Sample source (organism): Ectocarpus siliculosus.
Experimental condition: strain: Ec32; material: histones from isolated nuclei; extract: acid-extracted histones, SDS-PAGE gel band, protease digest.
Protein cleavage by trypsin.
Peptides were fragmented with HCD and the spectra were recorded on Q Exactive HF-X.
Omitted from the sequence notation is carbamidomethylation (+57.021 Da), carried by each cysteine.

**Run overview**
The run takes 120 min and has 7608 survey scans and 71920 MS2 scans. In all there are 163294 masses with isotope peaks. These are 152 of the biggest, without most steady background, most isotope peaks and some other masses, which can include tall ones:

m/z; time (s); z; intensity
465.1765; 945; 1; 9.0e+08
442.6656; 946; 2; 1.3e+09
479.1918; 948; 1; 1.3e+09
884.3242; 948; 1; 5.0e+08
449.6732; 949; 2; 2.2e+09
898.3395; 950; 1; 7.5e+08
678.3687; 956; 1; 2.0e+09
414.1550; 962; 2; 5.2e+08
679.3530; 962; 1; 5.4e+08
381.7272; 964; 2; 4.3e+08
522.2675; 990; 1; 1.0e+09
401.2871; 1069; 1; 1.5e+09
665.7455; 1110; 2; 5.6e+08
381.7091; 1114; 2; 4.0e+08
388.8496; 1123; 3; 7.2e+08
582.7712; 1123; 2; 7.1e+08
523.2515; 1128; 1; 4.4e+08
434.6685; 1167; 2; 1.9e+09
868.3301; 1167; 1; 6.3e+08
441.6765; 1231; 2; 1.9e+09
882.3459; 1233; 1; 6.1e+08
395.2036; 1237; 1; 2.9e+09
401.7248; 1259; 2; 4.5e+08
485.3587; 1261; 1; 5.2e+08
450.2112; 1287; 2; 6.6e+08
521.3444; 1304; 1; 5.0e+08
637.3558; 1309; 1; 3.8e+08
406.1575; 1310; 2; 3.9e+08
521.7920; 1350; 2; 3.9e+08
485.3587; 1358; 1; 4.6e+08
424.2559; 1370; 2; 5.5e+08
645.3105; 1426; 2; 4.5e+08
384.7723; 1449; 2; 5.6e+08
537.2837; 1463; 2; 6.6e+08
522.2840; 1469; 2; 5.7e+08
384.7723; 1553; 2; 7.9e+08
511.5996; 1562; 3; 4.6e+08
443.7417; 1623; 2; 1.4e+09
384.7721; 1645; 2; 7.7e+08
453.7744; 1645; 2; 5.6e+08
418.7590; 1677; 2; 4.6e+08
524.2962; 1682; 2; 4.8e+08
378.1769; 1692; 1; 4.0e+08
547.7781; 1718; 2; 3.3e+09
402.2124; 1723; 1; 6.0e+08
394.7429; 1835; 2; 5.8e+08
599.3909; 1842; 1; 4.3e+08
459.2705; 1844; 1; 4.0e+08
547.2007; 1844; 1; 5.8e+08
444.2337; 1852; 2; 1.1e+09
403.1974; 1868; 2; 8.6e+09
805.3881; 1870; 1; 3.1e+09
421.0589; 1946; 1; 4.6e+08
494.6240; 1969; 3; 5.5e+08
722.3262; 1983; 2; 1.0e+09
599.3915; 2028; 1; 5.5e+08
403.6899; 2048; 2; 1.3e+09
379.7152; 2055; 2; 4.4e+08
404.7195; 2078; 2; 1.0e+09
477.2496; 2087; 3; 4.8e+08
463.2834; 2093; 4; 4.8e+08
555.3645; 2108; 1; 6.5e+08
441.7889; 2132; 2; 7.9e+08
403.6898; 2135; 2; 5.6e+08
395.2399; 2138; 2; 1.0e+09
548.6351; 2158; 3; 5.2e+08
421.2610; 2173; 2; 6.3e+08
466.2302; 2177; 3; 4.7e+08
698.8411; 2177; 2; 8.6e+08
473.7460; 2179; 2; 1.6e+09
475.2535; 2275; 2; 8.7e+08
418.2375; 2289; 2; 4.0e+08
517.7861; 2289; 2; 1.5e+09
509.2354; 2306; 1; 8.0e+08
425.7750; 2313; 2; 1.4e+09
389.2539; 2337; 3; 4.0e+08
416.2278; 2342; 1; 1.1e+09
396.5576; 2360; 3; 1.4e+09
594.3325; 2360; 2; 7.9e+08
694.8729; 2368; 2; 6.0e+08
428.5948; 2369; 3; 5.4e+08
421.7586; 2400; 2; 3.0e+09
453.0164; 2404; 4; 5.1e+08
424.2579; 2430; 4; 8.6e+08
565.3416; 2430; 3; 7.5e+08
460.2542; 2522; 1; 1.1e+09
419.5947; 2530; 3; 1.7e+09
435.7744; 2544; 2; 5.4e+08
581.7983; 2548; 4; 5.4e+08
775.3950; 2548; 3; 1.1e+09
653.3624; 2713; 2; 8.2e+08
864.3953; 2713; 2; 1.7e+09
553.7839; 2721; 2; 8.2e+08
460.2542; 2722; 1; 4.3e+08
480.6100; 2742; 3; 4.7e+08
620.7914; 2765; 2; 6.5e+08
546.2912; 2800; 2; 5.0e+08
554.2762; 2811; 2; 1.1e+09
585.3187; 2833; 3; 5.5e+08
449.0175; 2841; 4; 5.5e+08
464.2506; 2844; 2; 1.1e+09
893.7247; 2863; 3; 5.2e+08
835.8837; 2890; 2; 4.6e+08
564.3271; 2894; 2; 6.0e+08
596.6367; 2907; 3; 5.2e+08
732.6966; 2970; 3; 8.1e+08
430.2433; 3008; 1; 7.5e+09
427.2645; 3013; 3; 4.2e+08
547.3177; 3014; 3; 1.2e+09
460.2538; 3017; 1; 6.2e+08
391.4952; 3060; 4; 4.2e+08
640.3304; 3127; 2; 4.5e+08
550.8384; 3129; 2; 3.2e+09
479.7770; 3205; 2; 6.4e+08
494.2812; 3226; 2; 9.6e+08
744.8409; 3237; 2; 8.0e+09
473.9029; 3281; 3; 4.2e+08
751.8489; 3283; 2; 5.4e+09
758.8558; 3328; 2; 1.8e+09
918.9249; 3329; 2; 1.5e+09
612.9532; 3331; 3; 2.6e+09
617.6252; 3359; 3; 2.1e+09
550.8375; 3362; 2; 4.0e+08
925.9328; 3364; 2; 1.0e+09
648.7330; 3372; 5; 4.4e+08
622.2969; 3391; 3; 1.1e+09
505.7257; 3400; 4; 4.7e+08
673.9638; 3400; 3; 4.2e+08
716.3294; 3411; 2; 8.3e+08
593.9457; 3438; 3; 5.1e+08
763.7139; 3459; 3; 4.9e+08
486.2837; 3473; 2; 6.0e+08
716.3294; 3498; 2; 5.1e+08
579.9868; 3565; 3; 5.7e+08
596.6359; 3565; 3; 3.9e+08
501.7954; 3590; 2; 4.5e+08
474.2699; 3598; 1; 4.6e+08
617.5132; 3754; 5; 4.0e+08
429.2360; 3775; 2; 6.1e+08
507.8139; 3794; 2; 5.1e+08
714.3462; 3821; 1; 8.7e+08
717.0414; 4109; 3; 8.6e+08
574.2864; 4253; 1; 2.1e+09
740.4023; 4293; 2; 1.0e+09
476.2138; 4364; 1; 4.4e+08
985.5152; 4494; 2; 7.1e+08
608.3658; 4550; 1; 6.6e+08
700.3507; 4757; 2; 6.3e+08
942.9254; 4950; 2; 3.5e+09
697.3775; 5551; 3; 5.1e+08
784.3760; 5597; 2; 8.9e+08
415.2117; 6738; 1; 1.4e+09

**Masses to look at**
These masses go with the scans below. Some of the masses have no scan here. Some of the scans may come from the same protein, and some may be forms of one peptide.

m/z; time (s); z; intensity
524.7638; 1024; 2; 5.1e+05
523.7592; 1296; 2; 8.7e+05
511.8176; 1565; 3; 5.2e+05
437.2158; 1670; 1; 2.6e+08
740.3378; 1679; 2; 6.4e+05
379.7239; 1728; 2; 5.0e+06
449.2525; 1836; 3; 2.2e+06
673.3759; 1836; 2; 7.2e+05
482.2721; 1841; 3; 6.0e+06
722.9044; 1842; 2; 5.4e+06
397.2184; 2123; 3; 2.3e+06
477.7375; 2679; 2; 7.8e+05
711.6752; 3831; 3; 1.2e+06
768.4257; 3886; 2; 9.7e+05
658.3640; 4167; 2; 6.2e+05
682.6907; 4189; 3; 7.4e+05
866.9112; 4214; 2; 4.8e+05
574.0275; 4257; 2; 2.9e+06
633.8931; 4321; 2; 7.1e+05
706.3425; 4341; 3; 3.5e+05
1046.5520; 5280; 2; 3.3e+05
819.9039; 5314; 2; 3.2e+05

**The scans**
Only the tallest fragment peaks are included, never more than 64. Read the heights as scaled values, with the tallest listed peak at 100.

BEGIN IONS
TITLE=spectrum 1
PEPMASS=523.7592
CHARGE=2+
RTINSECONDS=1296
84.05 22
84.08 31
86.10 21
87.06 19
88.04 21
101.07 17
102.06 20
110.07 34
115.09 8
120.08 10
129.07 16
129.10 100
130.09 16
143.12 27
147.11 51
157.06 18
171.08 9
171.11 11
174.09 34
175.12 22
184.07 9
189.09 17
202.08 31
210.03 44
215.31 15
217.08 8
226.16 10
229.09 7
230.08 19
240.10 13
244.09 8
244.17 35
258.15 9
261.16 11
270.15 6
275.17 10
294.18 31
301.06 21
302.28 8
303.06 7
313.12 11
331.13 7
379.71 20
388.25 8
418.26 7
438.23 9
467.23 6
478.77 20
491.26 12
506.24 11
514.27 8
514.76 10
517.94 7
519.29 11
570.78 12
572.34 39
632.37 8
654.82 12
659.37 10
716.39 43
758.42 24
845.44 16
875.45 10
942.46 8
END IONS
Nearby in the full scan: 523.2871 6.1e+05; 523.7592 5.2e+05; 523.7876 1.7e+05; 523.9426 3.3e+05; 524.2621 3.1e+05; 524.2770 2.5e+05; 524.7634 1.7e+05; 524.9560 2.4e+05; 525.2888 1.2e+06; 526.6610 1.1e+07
ID: NSEGSPSLQK (very strong, 99%)
Ions assigned:
84.05 imm. E-18
84.08 imm. K-17
86.10 imm. L/I
87.06 a1
101.07 imm. Q
102.06 imm. E
129.10 y1-18
130.09 y1-17
147.11 y1
174.09 a2
184.07 b2-18
202.08 b2
258.15 y2-17
275.17 y2
313.12 b3-18
331.13 b3
388.25 y3
572.34 y5
659.37 y6
716.39 y7
845.44 y8

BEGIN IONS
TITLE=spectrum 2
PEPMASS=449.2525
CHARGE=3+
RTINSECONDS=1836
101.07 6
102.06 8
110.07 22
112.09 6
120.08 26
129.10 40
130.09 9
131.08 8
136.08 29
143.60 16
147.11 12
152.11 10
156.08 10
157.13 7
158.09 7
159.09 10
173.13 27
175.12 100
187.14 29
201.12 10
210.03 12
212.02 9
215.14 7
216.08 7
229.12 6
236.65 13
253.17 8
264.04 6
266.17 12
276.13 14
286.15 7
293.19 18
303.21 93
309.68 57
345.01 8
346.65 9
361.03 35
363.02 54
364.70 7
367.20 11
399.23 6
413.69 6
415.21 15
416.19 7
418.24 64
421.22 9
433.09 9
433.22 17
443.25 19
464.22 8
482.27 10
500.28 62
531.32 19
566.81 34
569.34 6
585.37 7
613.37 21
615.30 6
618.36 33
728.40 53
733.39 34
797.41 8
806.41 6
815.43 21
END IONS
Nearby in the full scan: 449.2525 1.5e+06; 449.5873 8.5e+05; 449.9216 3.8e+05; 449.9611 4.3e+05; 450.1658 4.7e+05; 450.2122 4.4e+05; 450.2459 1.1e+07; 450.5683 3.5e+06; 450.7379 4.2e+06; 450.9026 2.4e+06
ID: LRETLDSLDKR (very strong, 99%)
Ions assigned:
102.06 imm. E
112.09 imm. R-17
143.60 y2-17^2+
152.11 y2^2+
158.09 y1-17
173.13 internal-SL-28
175.12 y1
187.14 internal-TL-28
201.12 internal-SL
215.14 internal-TL
229.12 internal-LD
253.17 b2-17
266.17 y4^2+
286.15 internal-RE
303.21 y2
309.68 y5^2+
364.70 b6^2+
367.20 y6^2+
399.23 b3
418.24 y3
443.25 prec-18^3+
482.27 b4-18
500.28 b4
531.32 y4
585.37 a5
613.37 b5
618.36 y5
728.40 b6
733.39 y6
797.41 b7-18
815.43 b7

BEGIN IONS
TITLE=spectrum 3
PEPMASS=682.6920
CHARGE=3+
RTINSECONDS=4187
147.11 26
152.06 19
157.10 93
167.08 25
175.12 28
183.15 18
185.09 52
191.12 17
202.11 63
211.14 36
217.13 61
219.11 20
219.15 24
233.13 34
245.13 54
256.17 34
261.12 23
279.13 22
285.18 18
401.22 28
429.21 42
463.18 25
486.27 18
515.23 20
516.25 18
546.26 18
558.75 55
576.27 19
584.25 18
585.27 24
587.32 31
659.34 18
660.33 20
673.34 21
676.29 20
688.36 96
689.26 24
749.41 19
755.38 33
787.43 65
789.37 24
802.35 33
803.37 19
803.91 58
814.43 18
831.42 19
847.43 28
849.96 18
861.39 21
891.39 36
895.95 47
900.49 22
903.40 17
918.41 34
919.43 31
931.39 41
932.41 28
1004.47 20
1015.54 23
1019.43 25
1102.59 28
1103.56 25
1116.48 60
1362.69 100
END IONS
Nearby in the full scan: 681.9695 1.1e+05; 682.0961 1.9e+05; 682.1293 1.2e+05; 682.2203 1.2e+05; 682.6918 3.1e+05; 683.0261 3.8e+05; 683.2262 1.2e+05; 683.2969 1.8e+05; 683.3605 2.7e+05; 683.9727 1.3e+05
ID: no confident match

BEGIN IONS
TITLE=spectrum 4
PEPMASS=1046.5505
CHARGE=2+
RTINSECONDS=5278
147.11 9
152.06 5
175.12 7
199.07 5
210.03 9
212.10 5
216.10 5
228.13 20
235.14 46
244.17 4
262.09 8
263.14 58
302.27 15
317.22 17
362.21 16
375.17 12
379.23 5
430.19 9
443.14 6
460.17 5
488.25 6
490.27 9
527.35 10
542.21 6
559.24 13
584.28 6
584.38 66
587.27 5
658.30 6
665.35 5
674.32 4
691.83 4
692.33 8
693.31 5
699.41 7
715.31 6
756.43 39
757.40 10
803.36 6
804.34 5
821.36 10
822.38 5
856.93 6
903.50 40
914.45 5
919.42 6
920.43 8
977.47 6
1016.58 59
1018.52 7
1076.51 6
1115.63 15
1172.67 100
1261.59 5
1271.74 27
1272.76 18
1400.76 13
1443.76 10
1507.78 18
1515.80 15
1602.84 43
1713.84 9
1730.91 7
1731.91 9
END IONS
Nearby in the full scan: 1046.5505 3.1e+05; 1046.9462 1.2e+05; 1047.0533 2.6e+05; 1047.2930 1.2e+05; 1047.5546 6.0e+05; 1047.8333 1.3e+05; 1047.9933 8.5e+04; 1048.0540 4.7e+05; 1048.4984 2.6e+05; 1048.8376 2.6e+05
ID: YVVQSDEVGVLFGDGPIGIK (very strong, 99%)
Ions assigned:
147.11 y1
216.10 internal-QS
228.13 internal-VQ
235.14 a2
263.14 b2
317.22 y3
362.21 b3
430.19 internal-VQSD
460.17 internal-QSDE
490.27 b4
527.35 y5
584.38 y6
674.32 b6-18
692.33 b6
699.41 y7
756.43 y8
803.36 b7-18
804.34 b7-17
821.36 b7
856.93 y17-18^2+
903.50 y9
920.43 b8
977.47 b9
1016.58 y10
1076.51 b10
1115.63 y11
1172.67 y12
1271.74 y13
1400.76 y14
1515.80 y15
1602.84 y16
1730.91 y17
1731.91 y17 iso1

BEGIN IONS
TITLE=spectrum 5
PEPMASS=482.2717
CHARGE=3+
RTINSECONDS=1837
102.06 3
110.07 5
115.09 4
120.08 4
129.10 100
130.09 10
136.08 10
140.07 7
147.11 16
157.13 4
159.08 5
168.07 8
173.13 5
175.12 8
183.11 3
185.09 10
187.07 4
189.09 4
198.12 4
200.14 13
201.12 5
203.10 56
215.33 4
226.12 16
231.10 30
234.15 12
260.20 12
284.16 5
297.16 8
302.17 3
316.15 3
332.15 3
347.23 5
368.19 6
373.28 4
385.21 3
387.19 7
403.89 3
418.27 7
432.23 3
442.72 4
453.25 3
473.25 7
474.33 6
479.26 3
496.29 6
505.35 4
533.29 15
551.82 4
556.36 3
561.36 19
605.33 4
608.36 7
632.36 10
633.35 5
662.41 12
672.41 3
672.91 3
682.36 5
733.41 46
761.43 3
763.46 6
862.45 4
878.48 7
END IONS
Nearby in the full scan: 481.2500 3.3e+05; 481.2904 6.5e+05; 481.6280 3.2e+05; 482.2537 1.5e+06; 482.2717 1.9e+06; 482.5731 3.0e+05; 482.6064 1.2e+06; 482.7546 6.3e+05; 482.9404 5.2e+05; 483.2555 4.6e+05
ID: AKPQAADTTSTILK (very strong, 99%)
Ions assigned:
129.10 y1-18
130.09 y1-17
147.11 y1
183.11 b2-17
200.14 b2
260.20 y2
284.16 internal-STI-18
297.16 internal-PQA
302.17 internal-STI
368.19 internal-PQAA
373.28 y3
442.72 b9^2+
474.33 y4
479.26 b5-17
496.29 b5
561.36 y5
662.41 y6
682.36 b7
763.46 y7
878.48 y8
Apparently also in the isolation window: TETVDALSK (2+, m/z 482.25): b2 231.10, y2 234.15, b3 332.15, y3 347.23, y4 418.27, y5 533.29, y6 632.36, y7 733.41, y8 862.45

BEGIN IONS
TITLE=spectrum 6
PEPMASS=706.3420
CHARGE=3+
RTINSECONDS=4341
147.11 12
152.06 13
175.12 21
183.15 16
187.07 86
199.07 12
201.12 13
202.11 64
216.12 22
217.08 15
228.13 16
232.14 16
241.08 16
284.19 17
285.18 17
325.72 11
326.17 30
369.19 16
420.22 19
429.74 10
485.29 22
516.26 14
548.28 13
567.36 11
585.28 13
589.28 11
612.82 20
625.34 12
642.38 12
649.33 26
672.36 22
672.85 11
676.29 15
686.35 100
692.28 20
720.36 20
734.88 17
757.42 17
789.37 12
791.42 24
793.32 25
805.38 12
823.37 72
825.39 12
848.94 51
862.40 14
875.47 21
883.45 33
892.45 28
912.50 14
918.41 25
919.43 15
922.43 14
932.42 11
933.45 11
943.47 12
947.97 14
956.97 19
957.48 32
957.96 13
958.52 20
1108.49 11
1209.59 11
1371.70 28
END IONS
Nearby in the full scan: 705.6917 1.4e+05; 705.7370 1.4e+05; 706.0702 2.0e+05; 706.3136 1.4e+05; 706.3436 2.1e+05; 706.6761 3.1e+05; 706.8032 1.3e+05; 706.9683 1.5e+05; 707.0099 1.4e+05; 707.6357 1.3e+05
ID: GGLFLHMRPGSAFPLDSEEG (very strong, 99%)
Ions assigned:
187.07 y2-18
228.13 b3
326.17 internal-PLD
612.82 b12^2+
625.34 b6
686.35 b13^2+
734.88 b14^2+
791.42 b15^2+
848.94 b16^2+
883.45 b17-18^2+
892.45 b17^2+
912.50 b8
947.97 b18-18^2+
956.97 b18^2+
957.48 b18^2+ iso1
1108.49 y11
1371.70 b13

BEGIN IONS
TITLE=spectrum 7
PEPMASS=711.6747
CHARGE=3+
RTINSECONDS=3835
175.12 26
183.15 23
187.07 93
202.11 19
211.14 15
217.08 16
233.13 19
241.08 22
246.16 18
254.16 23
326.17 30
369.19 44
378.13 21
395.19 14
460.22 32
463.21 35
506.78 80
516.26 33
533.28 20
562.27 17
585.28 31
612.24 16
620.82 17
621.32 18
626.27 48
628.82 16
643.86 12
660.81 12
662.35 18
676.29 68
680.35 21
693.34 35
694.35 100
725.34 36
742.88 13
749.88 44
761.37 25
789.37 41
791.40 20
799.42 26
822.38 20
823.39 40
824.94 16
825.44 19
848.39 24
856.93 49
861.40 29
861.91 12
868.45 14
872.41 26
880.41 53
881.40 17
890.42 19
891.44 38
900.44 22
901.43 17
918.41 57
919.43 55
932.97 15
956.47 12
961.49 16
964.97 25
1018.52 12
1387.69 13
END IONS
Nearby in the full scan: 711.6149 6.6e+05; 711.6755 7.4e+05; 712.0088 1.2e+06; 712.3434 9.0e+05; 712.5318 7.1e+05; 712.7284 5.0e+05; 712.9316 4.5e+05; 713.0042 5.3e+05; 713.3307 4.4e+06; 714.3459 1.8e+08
Against scan 6, this peptide measures about 16.00 Da heavier. Shifted by that mass, divided by the ion's charge: that scan's b12^2+ to 620.82, b13 to 1387.69, b13^2+ to 694.35, b14^2+ to 742.88, b15^2+ to 799.42.
ID: GGLFLHM[+15.9949]RPGSAFPLDSEEG (strong, 90%)
Ions assigned:
187.07 y2-18
326.17 internal-PLD
460.22 internal-PGSAF
620.82 b12^2+
621.32 b12^2+ iso1
694.35 b13^2+
742.88 b14^2+
799.42 b15^2+
856.93 b16^2+
891.44 b17-18^2+
900.44 b17^2+
956.47 b18-17^2+
964.97 b18^2+
1387.69 b13

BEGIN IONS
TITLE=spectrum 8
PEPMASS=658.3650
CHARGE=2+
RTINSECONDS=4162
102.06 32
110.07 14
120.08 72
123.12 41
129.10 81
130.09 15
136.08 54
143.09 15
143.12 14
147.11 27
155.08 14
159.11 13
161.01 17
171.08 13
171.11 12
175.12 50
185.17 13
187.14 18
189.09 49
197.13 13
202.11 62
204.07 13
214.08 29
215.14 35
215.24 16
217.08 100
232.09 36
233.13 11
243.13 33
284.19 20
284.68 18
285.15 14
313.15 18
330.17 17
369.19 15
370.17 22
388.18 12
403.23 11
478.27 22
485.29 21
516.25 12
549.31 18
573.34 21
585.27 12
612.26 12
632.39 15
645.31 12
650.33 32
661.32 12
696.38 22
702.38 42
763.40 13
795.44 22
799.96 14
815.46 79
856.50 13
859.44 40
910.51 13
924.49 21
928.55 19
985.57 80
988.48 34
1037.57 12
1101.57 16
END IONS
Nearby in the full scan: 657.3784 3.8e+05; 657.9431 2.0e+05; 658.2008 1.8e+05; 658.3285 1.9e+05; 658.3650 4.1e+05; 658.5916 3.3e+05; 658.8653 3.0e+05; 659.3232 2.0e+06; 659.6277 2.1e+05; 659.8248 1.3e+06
ID: SGSVGILEAVVER (very strong, 99%)
Ions assigned:
102.06 imm. E
175.12 y1
214.08 b3-18
232.09 b3
313.15 b4-18
370.17 b5-18
388.18 b5
403.23 y3
573.34 y5
702.38 y6
815.46 y7
928.55 y8
985.57 y9
Apparently also in the isolation window: SEIEYFAM[+15.9949]LAK (2+, m/z 659.32): y1 147.11, b2 217.08, b3 330.17, y4 478.27, y5 549.31, y6 696.38, y7 859.44, y8 988.48, y9 1101.57

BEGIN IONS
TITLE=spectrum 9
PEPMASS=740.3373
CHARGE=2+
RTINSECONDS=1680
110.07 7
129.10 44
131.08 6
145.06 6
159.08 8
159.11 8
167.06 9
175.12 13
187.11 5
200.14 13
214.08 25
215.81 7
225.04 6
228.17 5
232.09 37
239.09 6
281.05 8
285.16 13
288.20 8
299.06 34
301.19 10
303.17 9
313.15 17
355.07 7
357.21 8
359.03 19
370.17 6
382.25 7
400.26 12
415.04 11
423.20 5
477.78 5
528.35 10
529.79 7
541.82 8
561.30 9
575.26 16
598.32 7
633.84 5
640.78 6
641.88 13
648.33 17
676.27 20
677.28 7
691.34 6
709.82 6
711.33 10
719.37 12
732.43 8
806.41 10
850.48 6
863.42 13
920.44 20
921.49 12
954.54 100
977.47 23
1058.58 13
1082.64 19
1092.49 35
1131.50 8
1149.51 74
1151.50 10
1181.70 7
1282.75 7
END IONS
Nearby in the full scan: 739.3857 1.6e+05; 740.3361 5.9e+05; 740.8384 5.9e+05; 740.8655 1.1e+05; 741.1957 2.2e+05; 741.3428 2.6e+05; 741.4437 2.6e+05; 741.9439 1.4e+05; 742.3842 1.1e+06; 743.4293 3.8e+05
ID: SGSVGN[+0.9840]GGGSASSGELR (very strong, 99%)
Ions assigned:
145.06 b2
175.12 y1
214.08 b3-18
232.09 b3
288.20 y2
313.15 b4-18
370.17 b5-18
561.30 y5
575.26 y13^2+
648.33 y6
719.37 y7
806.41 y8
863.42 y9
920.44 y10
977.47 y11
1092.49 y12
1131.50 y13-18
1149.51 y13

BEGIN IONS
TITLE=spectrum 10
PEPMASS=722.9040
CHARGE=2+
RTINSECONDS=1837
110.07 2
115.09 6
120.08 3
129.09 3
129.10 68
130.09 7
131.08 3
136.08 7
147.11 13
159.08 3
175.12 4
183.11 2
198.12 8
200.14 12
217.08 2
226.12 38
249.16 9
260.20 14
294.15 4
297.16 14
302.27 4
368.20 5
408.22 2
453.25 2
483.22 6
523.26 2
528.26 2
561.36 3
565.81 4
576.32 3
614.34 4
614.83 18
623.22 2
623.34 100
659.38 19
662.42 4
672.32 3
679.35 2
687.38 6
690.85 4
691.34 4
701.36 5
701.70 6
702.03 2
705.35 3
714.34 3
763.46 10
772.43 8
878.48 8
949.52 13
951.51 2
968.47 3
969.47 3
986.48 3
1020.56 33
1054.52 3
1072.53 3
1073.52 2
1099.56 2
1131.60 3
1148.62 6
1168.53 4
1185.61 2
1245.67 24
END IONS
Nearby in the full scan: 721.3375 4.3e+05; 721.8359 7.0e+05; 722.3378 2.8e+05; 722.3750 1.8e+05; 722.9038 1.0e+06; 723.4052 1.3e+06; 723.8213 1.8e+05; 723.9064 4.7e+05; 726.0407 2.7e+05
Same neutral mass as scan 5, in a different charge state and at about the same time. Shared peaks include scan 5's b2, y1, y2, y5, y6, y7 and y8.
ID: AKPQAADTTSTILK (very strong, 99%)
Ions assigned:
129.10 y1-18
130.09 y1-17
147.11 y1
183.11 b2-17
198.12 internal-PQ-28
200.14 b2
217.08 internal-DT
226.12 internal-PQ
260.20 y2
297.16 internal-PQA
368.20 internal-PQAA
408.22 b4-17
483.22 internal-PQAAD
561.36 y5
565.81 y11-18^2+
614.34 y12-18^2+
614.83 y12-17^2+
623.34 y12^2+
662.42 y6
687.38 y13^2+
763.46 y7
878.48 y8
949.52 y9
1020.56 y10
1054.52 b11-18
1072.53 b11
1131.60 y11-17
1148.62 y11
1185.61 b12
1245.67 y12

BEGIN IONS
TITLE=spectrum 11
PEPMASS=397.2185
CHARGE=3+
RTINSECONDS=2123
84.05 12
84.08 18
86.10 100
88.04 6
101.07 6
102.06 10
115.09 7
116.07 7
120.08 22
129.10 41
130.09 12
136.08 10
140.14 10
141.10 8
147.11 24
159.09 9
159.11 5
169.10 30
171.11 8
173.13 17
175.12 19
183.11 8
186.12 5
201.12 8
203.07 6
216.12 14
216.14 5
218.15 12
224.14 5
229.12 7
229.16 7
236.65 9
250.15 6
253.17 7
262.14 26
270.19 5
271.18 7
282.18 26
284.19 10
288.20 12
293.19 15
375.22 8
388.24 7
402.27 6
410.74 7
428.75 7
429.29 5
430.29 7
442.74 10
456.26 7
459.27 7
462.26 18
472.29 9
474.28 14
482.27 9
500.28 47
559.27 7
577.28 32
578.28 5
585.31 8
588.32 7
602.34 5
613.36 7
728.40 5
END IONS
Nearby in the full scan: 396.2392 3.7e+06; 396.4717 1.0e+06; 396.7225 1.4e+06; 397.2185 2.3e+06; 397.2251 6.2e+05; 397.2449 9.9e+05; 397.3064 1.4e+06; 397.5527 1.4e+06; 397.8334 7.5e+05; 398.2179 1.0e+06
Relative to scan 2, the neutral mass is about 156.10 Da lighter. The peaks in common include scan 2's b4, b5 and b6. Moved by the same mass: that scan's y2 to 147.11 (y1 here), y3 to 262.14 (y2 here), y4 to 375.22 (y3 here), y5 to 462.26 (y4 here), y6 to 577.28 (y5 here).
ID: LRETLDSLDK (very strong, 99%)
Ions assigned:
84.05 imm. E-18
84.08 imm. K-17
86.10 imm. L/I
88.04 imm. D
102.06 imm. E
129.10 y1-18
130.09 y1-17
147.11 y1
253.17 b2-17
262.14 y2
270.19 b2
375.22 y3
462.26 y4
472.29 a4
482.27 b4-18
500.28 b4
559.27 y5-18
577.28 y5
613.36 b5
728.40 b6

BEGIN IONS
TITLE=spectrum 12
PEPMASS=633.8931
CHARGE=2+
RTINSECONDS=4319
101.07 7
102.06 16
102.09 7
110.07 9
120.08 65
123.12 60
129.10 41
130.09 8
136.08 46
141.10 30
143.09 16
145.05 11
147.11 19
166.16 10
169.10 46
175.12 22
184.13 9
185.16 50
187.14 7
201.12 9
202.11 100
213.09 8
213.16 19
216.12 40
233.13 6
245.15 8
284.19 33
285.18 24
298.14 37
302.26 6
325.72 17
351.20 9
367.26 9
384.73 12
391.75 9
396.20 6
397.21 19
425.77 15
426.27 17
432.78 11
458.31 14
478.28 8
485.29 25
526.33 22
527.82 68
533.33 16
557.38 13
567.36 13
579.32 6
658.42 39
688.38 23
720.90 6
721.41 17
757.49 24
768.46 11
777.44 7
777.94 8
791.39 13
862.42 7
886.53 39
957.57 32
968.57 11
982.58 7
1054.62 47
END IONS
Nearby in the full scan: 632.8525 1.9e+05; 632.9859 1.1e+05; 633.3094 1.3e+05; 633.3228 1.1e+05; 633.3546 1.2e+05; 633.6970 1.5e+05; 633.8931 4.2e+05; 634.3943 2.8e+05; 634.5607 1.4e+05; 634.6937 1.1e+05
ID: IVPAEVTVGLLR (very strong, 99%)
Ions assigned:
102.06 imm. E
175.12 y1
185.16 a2
213.16 b2
298.14 internal-PAE
397.21 internal-VPAE
458.31 y4
527.82 y10^2+
557.38 y5
658.42 y6
757.49 y7
886.53 y8
957.57 y9
1054.62 y10

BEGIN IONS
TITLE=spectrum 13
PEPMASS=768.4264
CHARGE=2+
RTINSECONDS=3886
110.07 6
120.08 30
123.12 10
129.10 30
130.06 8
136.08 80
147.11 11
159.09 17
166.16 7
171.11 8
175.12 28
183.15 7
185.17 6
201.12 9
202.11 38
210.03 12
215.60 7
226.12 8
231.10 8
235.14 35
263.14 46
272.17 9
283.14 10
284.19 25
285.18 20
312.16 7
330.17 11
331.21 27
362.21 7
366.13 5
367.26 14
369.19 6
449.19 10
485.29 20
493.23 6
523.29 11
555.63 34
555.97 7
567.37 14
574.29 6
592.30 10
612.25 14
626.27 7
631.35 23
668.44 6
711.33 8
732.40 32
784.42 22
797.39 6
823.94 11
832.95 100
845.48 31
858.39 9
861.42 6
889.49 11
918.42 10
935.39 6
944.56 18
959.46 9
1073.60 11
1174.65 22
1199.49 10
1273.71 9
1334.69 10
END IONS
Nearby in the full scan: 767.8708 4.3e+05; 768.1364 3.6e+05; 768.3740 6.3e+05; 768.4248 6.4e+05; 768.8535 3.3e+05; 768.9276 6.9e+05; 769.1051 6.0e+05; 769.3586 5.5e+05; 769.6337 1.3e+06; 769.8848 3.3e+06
ID: VYVTEVLTGSQAIR (very strong, 99%)
Ions assigned:
136.08 imm. Y
175.12 y1
235.14 a2
263.14 b2
312.16 internal-VTE-18
330.17 internal-VTE
362.21 b3
493.23 internal-YVTE
574.29 b5-18
592.30 b5
631.35 y6
732.40 y7
845.48 y8
944.56 y9
1073.60 y10
1174.65 y11
1273.71 y12

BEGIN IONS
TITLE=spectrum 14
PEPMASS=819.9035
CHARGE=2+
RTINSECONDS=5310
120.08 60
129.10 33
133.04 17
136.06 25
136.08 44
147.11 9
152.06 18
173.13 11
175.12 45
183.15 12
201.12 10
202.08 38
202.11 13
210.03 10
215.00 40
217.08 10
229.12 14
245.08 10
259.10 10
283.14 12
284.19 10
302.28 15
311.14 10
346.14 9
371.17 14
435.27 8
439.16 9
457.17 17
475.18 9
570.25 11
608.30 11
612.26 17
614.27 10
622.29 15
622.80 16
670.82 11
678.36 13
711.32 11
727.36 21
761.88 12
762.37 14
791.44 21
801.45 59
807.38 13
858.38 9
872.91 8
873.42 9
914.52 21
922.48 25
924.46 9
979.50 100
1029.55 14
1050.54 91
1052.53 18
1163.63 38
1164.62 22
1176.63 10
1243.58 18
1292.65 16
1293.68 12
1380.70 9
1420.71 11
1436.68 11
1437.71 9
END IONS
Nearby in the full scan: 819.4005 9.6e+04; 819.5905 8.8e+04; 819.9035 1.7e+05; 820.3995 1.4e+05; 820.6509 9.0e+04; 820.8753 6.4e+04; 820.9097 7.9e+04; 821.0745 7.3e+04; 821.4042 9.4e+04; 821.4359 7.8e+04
ID: NSGSELAGMINEFIR with an M+1 precursor (very strong, 99%)
Ions assigned:
120.08 imm. F
175.12 y1
202.08 b2
217.08 internal-SE
259.10 b3
346.14 b4
435.27 y3
457.17 b5-18
475.18 b5
570.25 b6-18
678.36 y5
762.37 y14^2+
791.44 y6
922.48 y7
979.50 y8
1050.54 y9
1163.63 y10
1292.65 y11

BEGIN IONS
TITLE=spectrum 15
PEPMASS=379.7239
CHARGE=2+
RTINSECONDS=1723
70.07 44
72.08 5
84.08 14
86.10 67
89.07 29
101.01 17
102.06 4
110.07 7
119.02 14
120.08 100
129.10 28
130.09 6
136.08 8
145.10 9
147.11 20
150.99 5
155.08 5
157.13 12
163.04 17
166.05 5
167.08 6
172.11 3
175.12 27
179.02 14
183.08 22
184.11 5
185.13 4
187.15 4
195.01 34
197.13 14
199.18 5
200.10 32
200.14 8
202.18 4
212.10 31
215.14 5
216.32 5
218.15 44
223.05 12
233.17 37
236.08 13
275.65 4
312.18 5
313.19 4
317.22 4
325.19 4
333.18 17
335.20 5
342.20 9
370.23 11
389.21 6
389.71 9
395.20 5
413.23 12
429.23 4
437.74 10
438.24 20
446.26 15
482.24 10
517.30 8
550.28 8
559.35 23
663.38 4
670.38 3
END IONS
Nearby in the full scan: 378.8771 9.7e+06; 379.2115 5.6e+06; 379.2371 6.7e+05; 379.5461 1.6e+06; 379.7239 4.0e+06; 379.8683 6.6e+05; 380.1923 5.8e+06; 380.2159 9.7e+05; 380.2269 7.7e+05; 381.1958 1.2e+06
ID: AQLLDAK (moderate, 80%); else another sequence or form (very weak, 20%)
Ions assigned:
84.08 imm. K-17
86.10 imm. L/I
129.10 y1-18
130.09 y1-17
147.11 y1
172.11 a2
183.08 b2-17
200.10 b2
200.14 y2-18
218.15 y2
313.19 b3
333.18 y3
335.20 y6-18^2+
342.20 internal-LLD
429.23 y4-17
446.26 y4
559.35 y5
670.38 y6-17

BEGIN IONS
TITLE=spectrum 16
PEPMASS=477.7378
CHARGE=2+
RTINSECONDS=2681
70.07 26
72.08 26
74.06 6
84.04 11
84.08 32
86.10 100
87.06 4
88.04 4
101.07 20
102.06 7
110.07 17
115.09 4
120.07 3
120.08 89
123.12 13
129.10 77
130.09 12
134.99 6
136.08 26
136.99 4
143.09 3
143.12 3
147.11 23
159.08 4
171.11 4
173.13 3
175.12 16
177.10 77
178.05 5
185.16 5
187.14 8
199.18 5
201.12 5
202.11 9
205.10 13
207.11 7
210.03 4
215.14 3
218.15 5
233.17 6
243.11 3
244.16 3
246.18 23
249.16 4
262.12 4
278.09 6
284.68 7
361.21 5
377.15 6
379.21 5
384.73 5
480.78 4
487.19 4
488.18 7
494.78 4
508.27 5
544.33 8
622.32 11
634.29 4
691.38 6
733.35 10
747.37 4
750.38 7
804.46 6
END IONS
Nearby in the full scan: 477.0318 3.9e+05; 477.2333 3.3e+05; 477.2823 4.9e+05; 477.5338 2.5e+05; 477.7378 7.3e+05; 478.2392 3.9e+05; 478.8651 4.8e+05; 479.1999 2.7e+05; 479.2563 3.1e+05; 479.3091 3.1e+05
ID: GFQNFDVK (very strong, 99%)
Ions assigned:
72.08 imm. V
84.04 imm. Q-17
84.08 imm. K-17
87.06 imm. N
88.04 imm. D
101.07 imm. Q
120.08 imm. F
129.10 y1-18
130.09 y1-17
147.11 y1
177.10 a2
205.10 b2
246.18 y2
361.21 y3
377.15 internal-NFD
508.27 y4
622.32 y5
733.35 y6-17
750.38 y6

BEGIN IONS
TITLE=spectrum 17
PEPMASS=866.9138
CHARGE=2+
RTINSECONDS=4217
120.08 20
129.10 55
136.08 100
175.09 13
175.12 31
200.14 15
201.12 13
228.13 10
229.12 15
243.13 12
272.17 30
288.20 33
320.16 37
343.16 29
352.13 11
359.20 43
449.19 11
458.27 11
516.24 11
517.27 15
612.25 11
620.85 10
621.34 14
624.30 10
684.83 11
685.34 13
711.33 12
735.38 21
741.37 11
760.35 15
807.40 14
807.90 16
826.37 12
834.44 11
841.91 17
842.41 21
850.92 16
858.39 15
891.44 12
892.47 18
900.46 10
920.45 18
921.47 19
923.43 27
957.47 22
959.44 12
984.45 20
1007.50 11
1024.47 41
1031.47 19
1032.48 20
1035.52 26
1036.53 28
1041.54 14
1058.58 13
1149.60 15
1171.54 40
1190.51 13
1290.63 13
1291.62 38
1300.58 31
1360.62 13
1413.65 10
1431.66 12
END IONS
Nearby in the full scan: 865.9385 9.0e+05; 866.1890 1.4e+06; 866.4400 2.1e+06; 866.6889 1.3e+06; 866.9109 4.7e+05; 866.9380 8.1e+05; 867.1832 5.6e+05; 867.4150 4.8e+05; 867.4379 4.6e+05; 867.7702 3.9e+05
ID: VGYLEFTYQDNDIR (very strong, 99%)
Ions assigned:
120.08 imm. F
129.10 a2
136.08 imm. Y
175.12 y1
288.20 y2
320.16 b3
343.16 internal-NDI
760.35 y6
858.39 prec-17^2+
923.43 y7
1024.47 y8
1171.54 y9
1300.58 y10
1413.65 y11
Apparently also in the isolation window: RAAEYMTHAPLGSLNSVGGVATEINSVNYVSPR (4+, m/z 865.94): y2 272.17, y3 359.20, y4 458.27, y5 621.34, y6 735.38, y7 834.44, b9 1031.47, y9 1035.52

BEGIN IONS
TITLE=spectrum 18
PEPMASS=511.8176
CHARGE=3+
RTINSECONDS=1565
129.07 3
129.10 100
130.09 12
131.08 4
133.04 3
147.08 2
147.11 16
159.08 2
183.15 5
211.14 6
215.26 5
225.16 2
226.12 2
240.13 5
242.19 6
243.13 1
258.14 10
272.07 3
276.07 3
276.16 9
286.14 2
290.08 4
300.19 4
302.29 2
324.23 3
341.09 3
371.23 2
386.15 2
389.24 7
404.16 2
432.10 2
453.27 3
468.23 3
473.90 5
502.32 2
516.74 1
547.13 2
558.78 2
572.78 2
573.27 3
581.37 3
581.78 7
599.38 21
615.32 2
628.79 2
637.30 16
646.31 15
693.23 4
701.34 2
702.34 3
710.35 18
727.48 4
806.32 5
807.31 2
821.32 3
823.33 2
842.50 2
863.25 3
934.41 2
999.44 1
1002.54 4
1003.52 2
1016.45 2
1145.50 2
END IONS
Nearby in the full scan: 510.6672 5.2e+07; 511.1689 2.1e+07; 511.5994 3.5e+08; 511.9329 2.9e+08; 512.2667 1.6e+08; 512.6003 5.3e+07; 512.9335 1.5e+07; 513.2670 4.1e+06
ID: unknown
Some peaks fit a peptide that may have been co-isolated: LKECCDKPLLEK (3+, m/z 511.60): y1 147.11, b2 242.19, y2 276.16, b3 371.23, y3 389.24, y4 502.32, y5 599.38, b6 806.32, y7 842.50, b7 934.41

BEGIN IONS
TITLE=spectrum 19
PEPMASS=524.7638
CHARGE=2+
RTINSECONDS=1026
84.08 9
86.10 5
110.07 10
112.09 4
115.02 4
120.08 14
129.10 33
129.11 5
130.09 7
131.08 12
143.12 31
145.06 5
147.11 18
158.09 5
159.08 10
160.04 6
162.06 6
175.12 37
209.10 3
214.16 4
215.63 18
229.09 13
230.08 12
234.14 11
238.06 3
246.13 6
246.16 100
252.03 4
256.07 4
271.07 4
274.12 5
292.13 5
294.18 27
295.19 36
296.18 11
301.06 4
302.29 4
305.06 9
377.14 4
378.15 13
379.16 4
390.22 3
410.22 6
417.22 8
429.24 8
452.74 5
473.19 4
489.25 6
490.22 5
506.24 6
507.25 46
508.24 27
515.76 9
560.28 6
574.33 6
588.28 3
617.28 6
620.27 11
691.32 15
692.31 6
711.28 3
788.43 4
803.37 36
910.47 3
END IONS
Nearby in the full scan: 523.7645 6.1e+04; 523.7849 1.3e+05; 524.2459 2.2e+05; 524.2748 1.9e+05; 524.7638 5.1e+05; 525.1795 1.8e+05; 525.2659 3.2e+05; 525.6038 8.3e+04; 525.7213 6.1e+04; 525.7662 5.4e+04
ID: SGAK[+14.0157]AMQDAR (strong, 95%)
Ions assigned:
112.09 imm. R-17
129.11 imm. R
145.06 b2
158.09 y1-17
175.12 y1
246.16 y2
417.22 y7^2+
429.24 b5
452.74 y8^2+
489.25 y4
515.76 prec-18^2+
560.28 b6
620.27 y5
691.32 y6
803.37 b8

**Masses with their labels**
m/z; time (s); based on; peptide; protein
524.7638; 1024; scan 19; SGAK[+14.0157]AMQDAR; Uncharacterized protein (D8LAT7)
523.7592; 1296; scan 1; NSEGSPSLQK; Plastid lipid-associated protein/fibrillin conserved domain-containing protein (D8LJM8)
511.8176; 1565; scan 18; not assigned; -
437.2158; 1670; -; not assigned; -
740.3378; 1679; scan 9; SGSVGN[+0.9840]GGGSASSGELR; peptidylprolyl isomerase (D8LST8)
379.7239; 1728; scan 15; AQLLDAK (uncertain); Uncharacterized protein (D8LAT7), if the peptide is right
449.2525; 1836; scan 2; LRETLDSLDKR; Uncharacterized protein (D8LAT7)
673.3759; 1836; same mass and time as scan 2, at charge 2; LRETLDSLDKR; Uncharacterized protein (D8LAT7)
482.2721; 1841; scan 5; AKPQAADTTSTILK; Uncharacterized protein (D8LAT7)
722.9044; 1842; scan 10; AKPQAADTTSTILK; Uncharacterized protein (D8LAT7)
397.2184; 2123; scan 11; LRETLDSLDK; Uncharacterized protein (D8LAT7)
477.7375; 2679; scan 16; GFQNFDVK; Plastid lipid-associated protein/fibrillin conserved domain-containing protein (D8LJM8)
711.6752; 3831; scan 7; GGLFLHM[+15.9949]RPGSAFPLDSEEG; Plastid lipid-associated protein/fibrillin conserved domain-containing protein (D8LJM8)
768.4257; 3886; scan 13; VYVTEVLTGSQAIR; peptidylprolyl isomerase (D8LST8)
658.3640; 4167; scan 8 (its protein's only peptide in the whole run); SGSVGILEAVVER; Ankyrin repeat protein 1 (D7FST7) (rests on one peptide)
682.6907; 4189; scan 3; not assigned; -
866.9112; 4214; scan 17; VGYLEFTYQDNDIR; Plastid lipid-associated protein/fibrillin conserved domain-containing protein (D8LJM8)
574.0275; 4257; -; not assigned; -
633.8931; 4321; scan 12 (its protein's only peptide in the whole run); IVPAEVTVGLLR; UMP-CMP kinase (D8LRC1) (rests on one peptide)
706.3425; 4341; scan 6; GGLFLHMRPGSAFPLDSEEG; Plastid lipid-associated protein/fibrillin conserved domain-containing protein (D8LJM8)
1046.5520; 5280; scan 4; YVVQSDEVGVLFGDGPIGIK; peptidylprolyl isomerase (D8LST8)
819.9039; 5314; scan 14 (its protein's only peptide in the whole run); NSGSELAGMINEFIR with an M+1 precursor; UMP-CMP kinase (D8LRC1) (rests on one peptide)

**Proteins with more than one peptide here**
- Scans 1, 6, 7, 16 and 17: 4 peptides of Plastid lipid-associated protein/fibrillin conserved domain-containing protein (Esi_0026_0121, D8LJM8). These scans cover residues 139-148, 155-162, 219-232 and 239-258 of its 258 residues.
- Scans 2, 5, 10, 11 and 19: 4 peptides of Uncharacterized protein (Esi_0000_0020, D8LAT7). These scans cover residues 9-33 and 106-115 of its 239 residues. Scan 15 may belong here too.
- Scans 4, 9 and 13: 3 peptides of peptidylprolyl isomerase (Esi_0076_0106, D8LST8). These scans cover residues 170-189, 203-216 and 313-329 of its 479 residues.
- Scans 12 and 14: 2 peptides of UMP-CMP kinase (Esi_0064_0085, D8LRC1). These scans cover residues 96-110 and 114-125 of its 244 residues.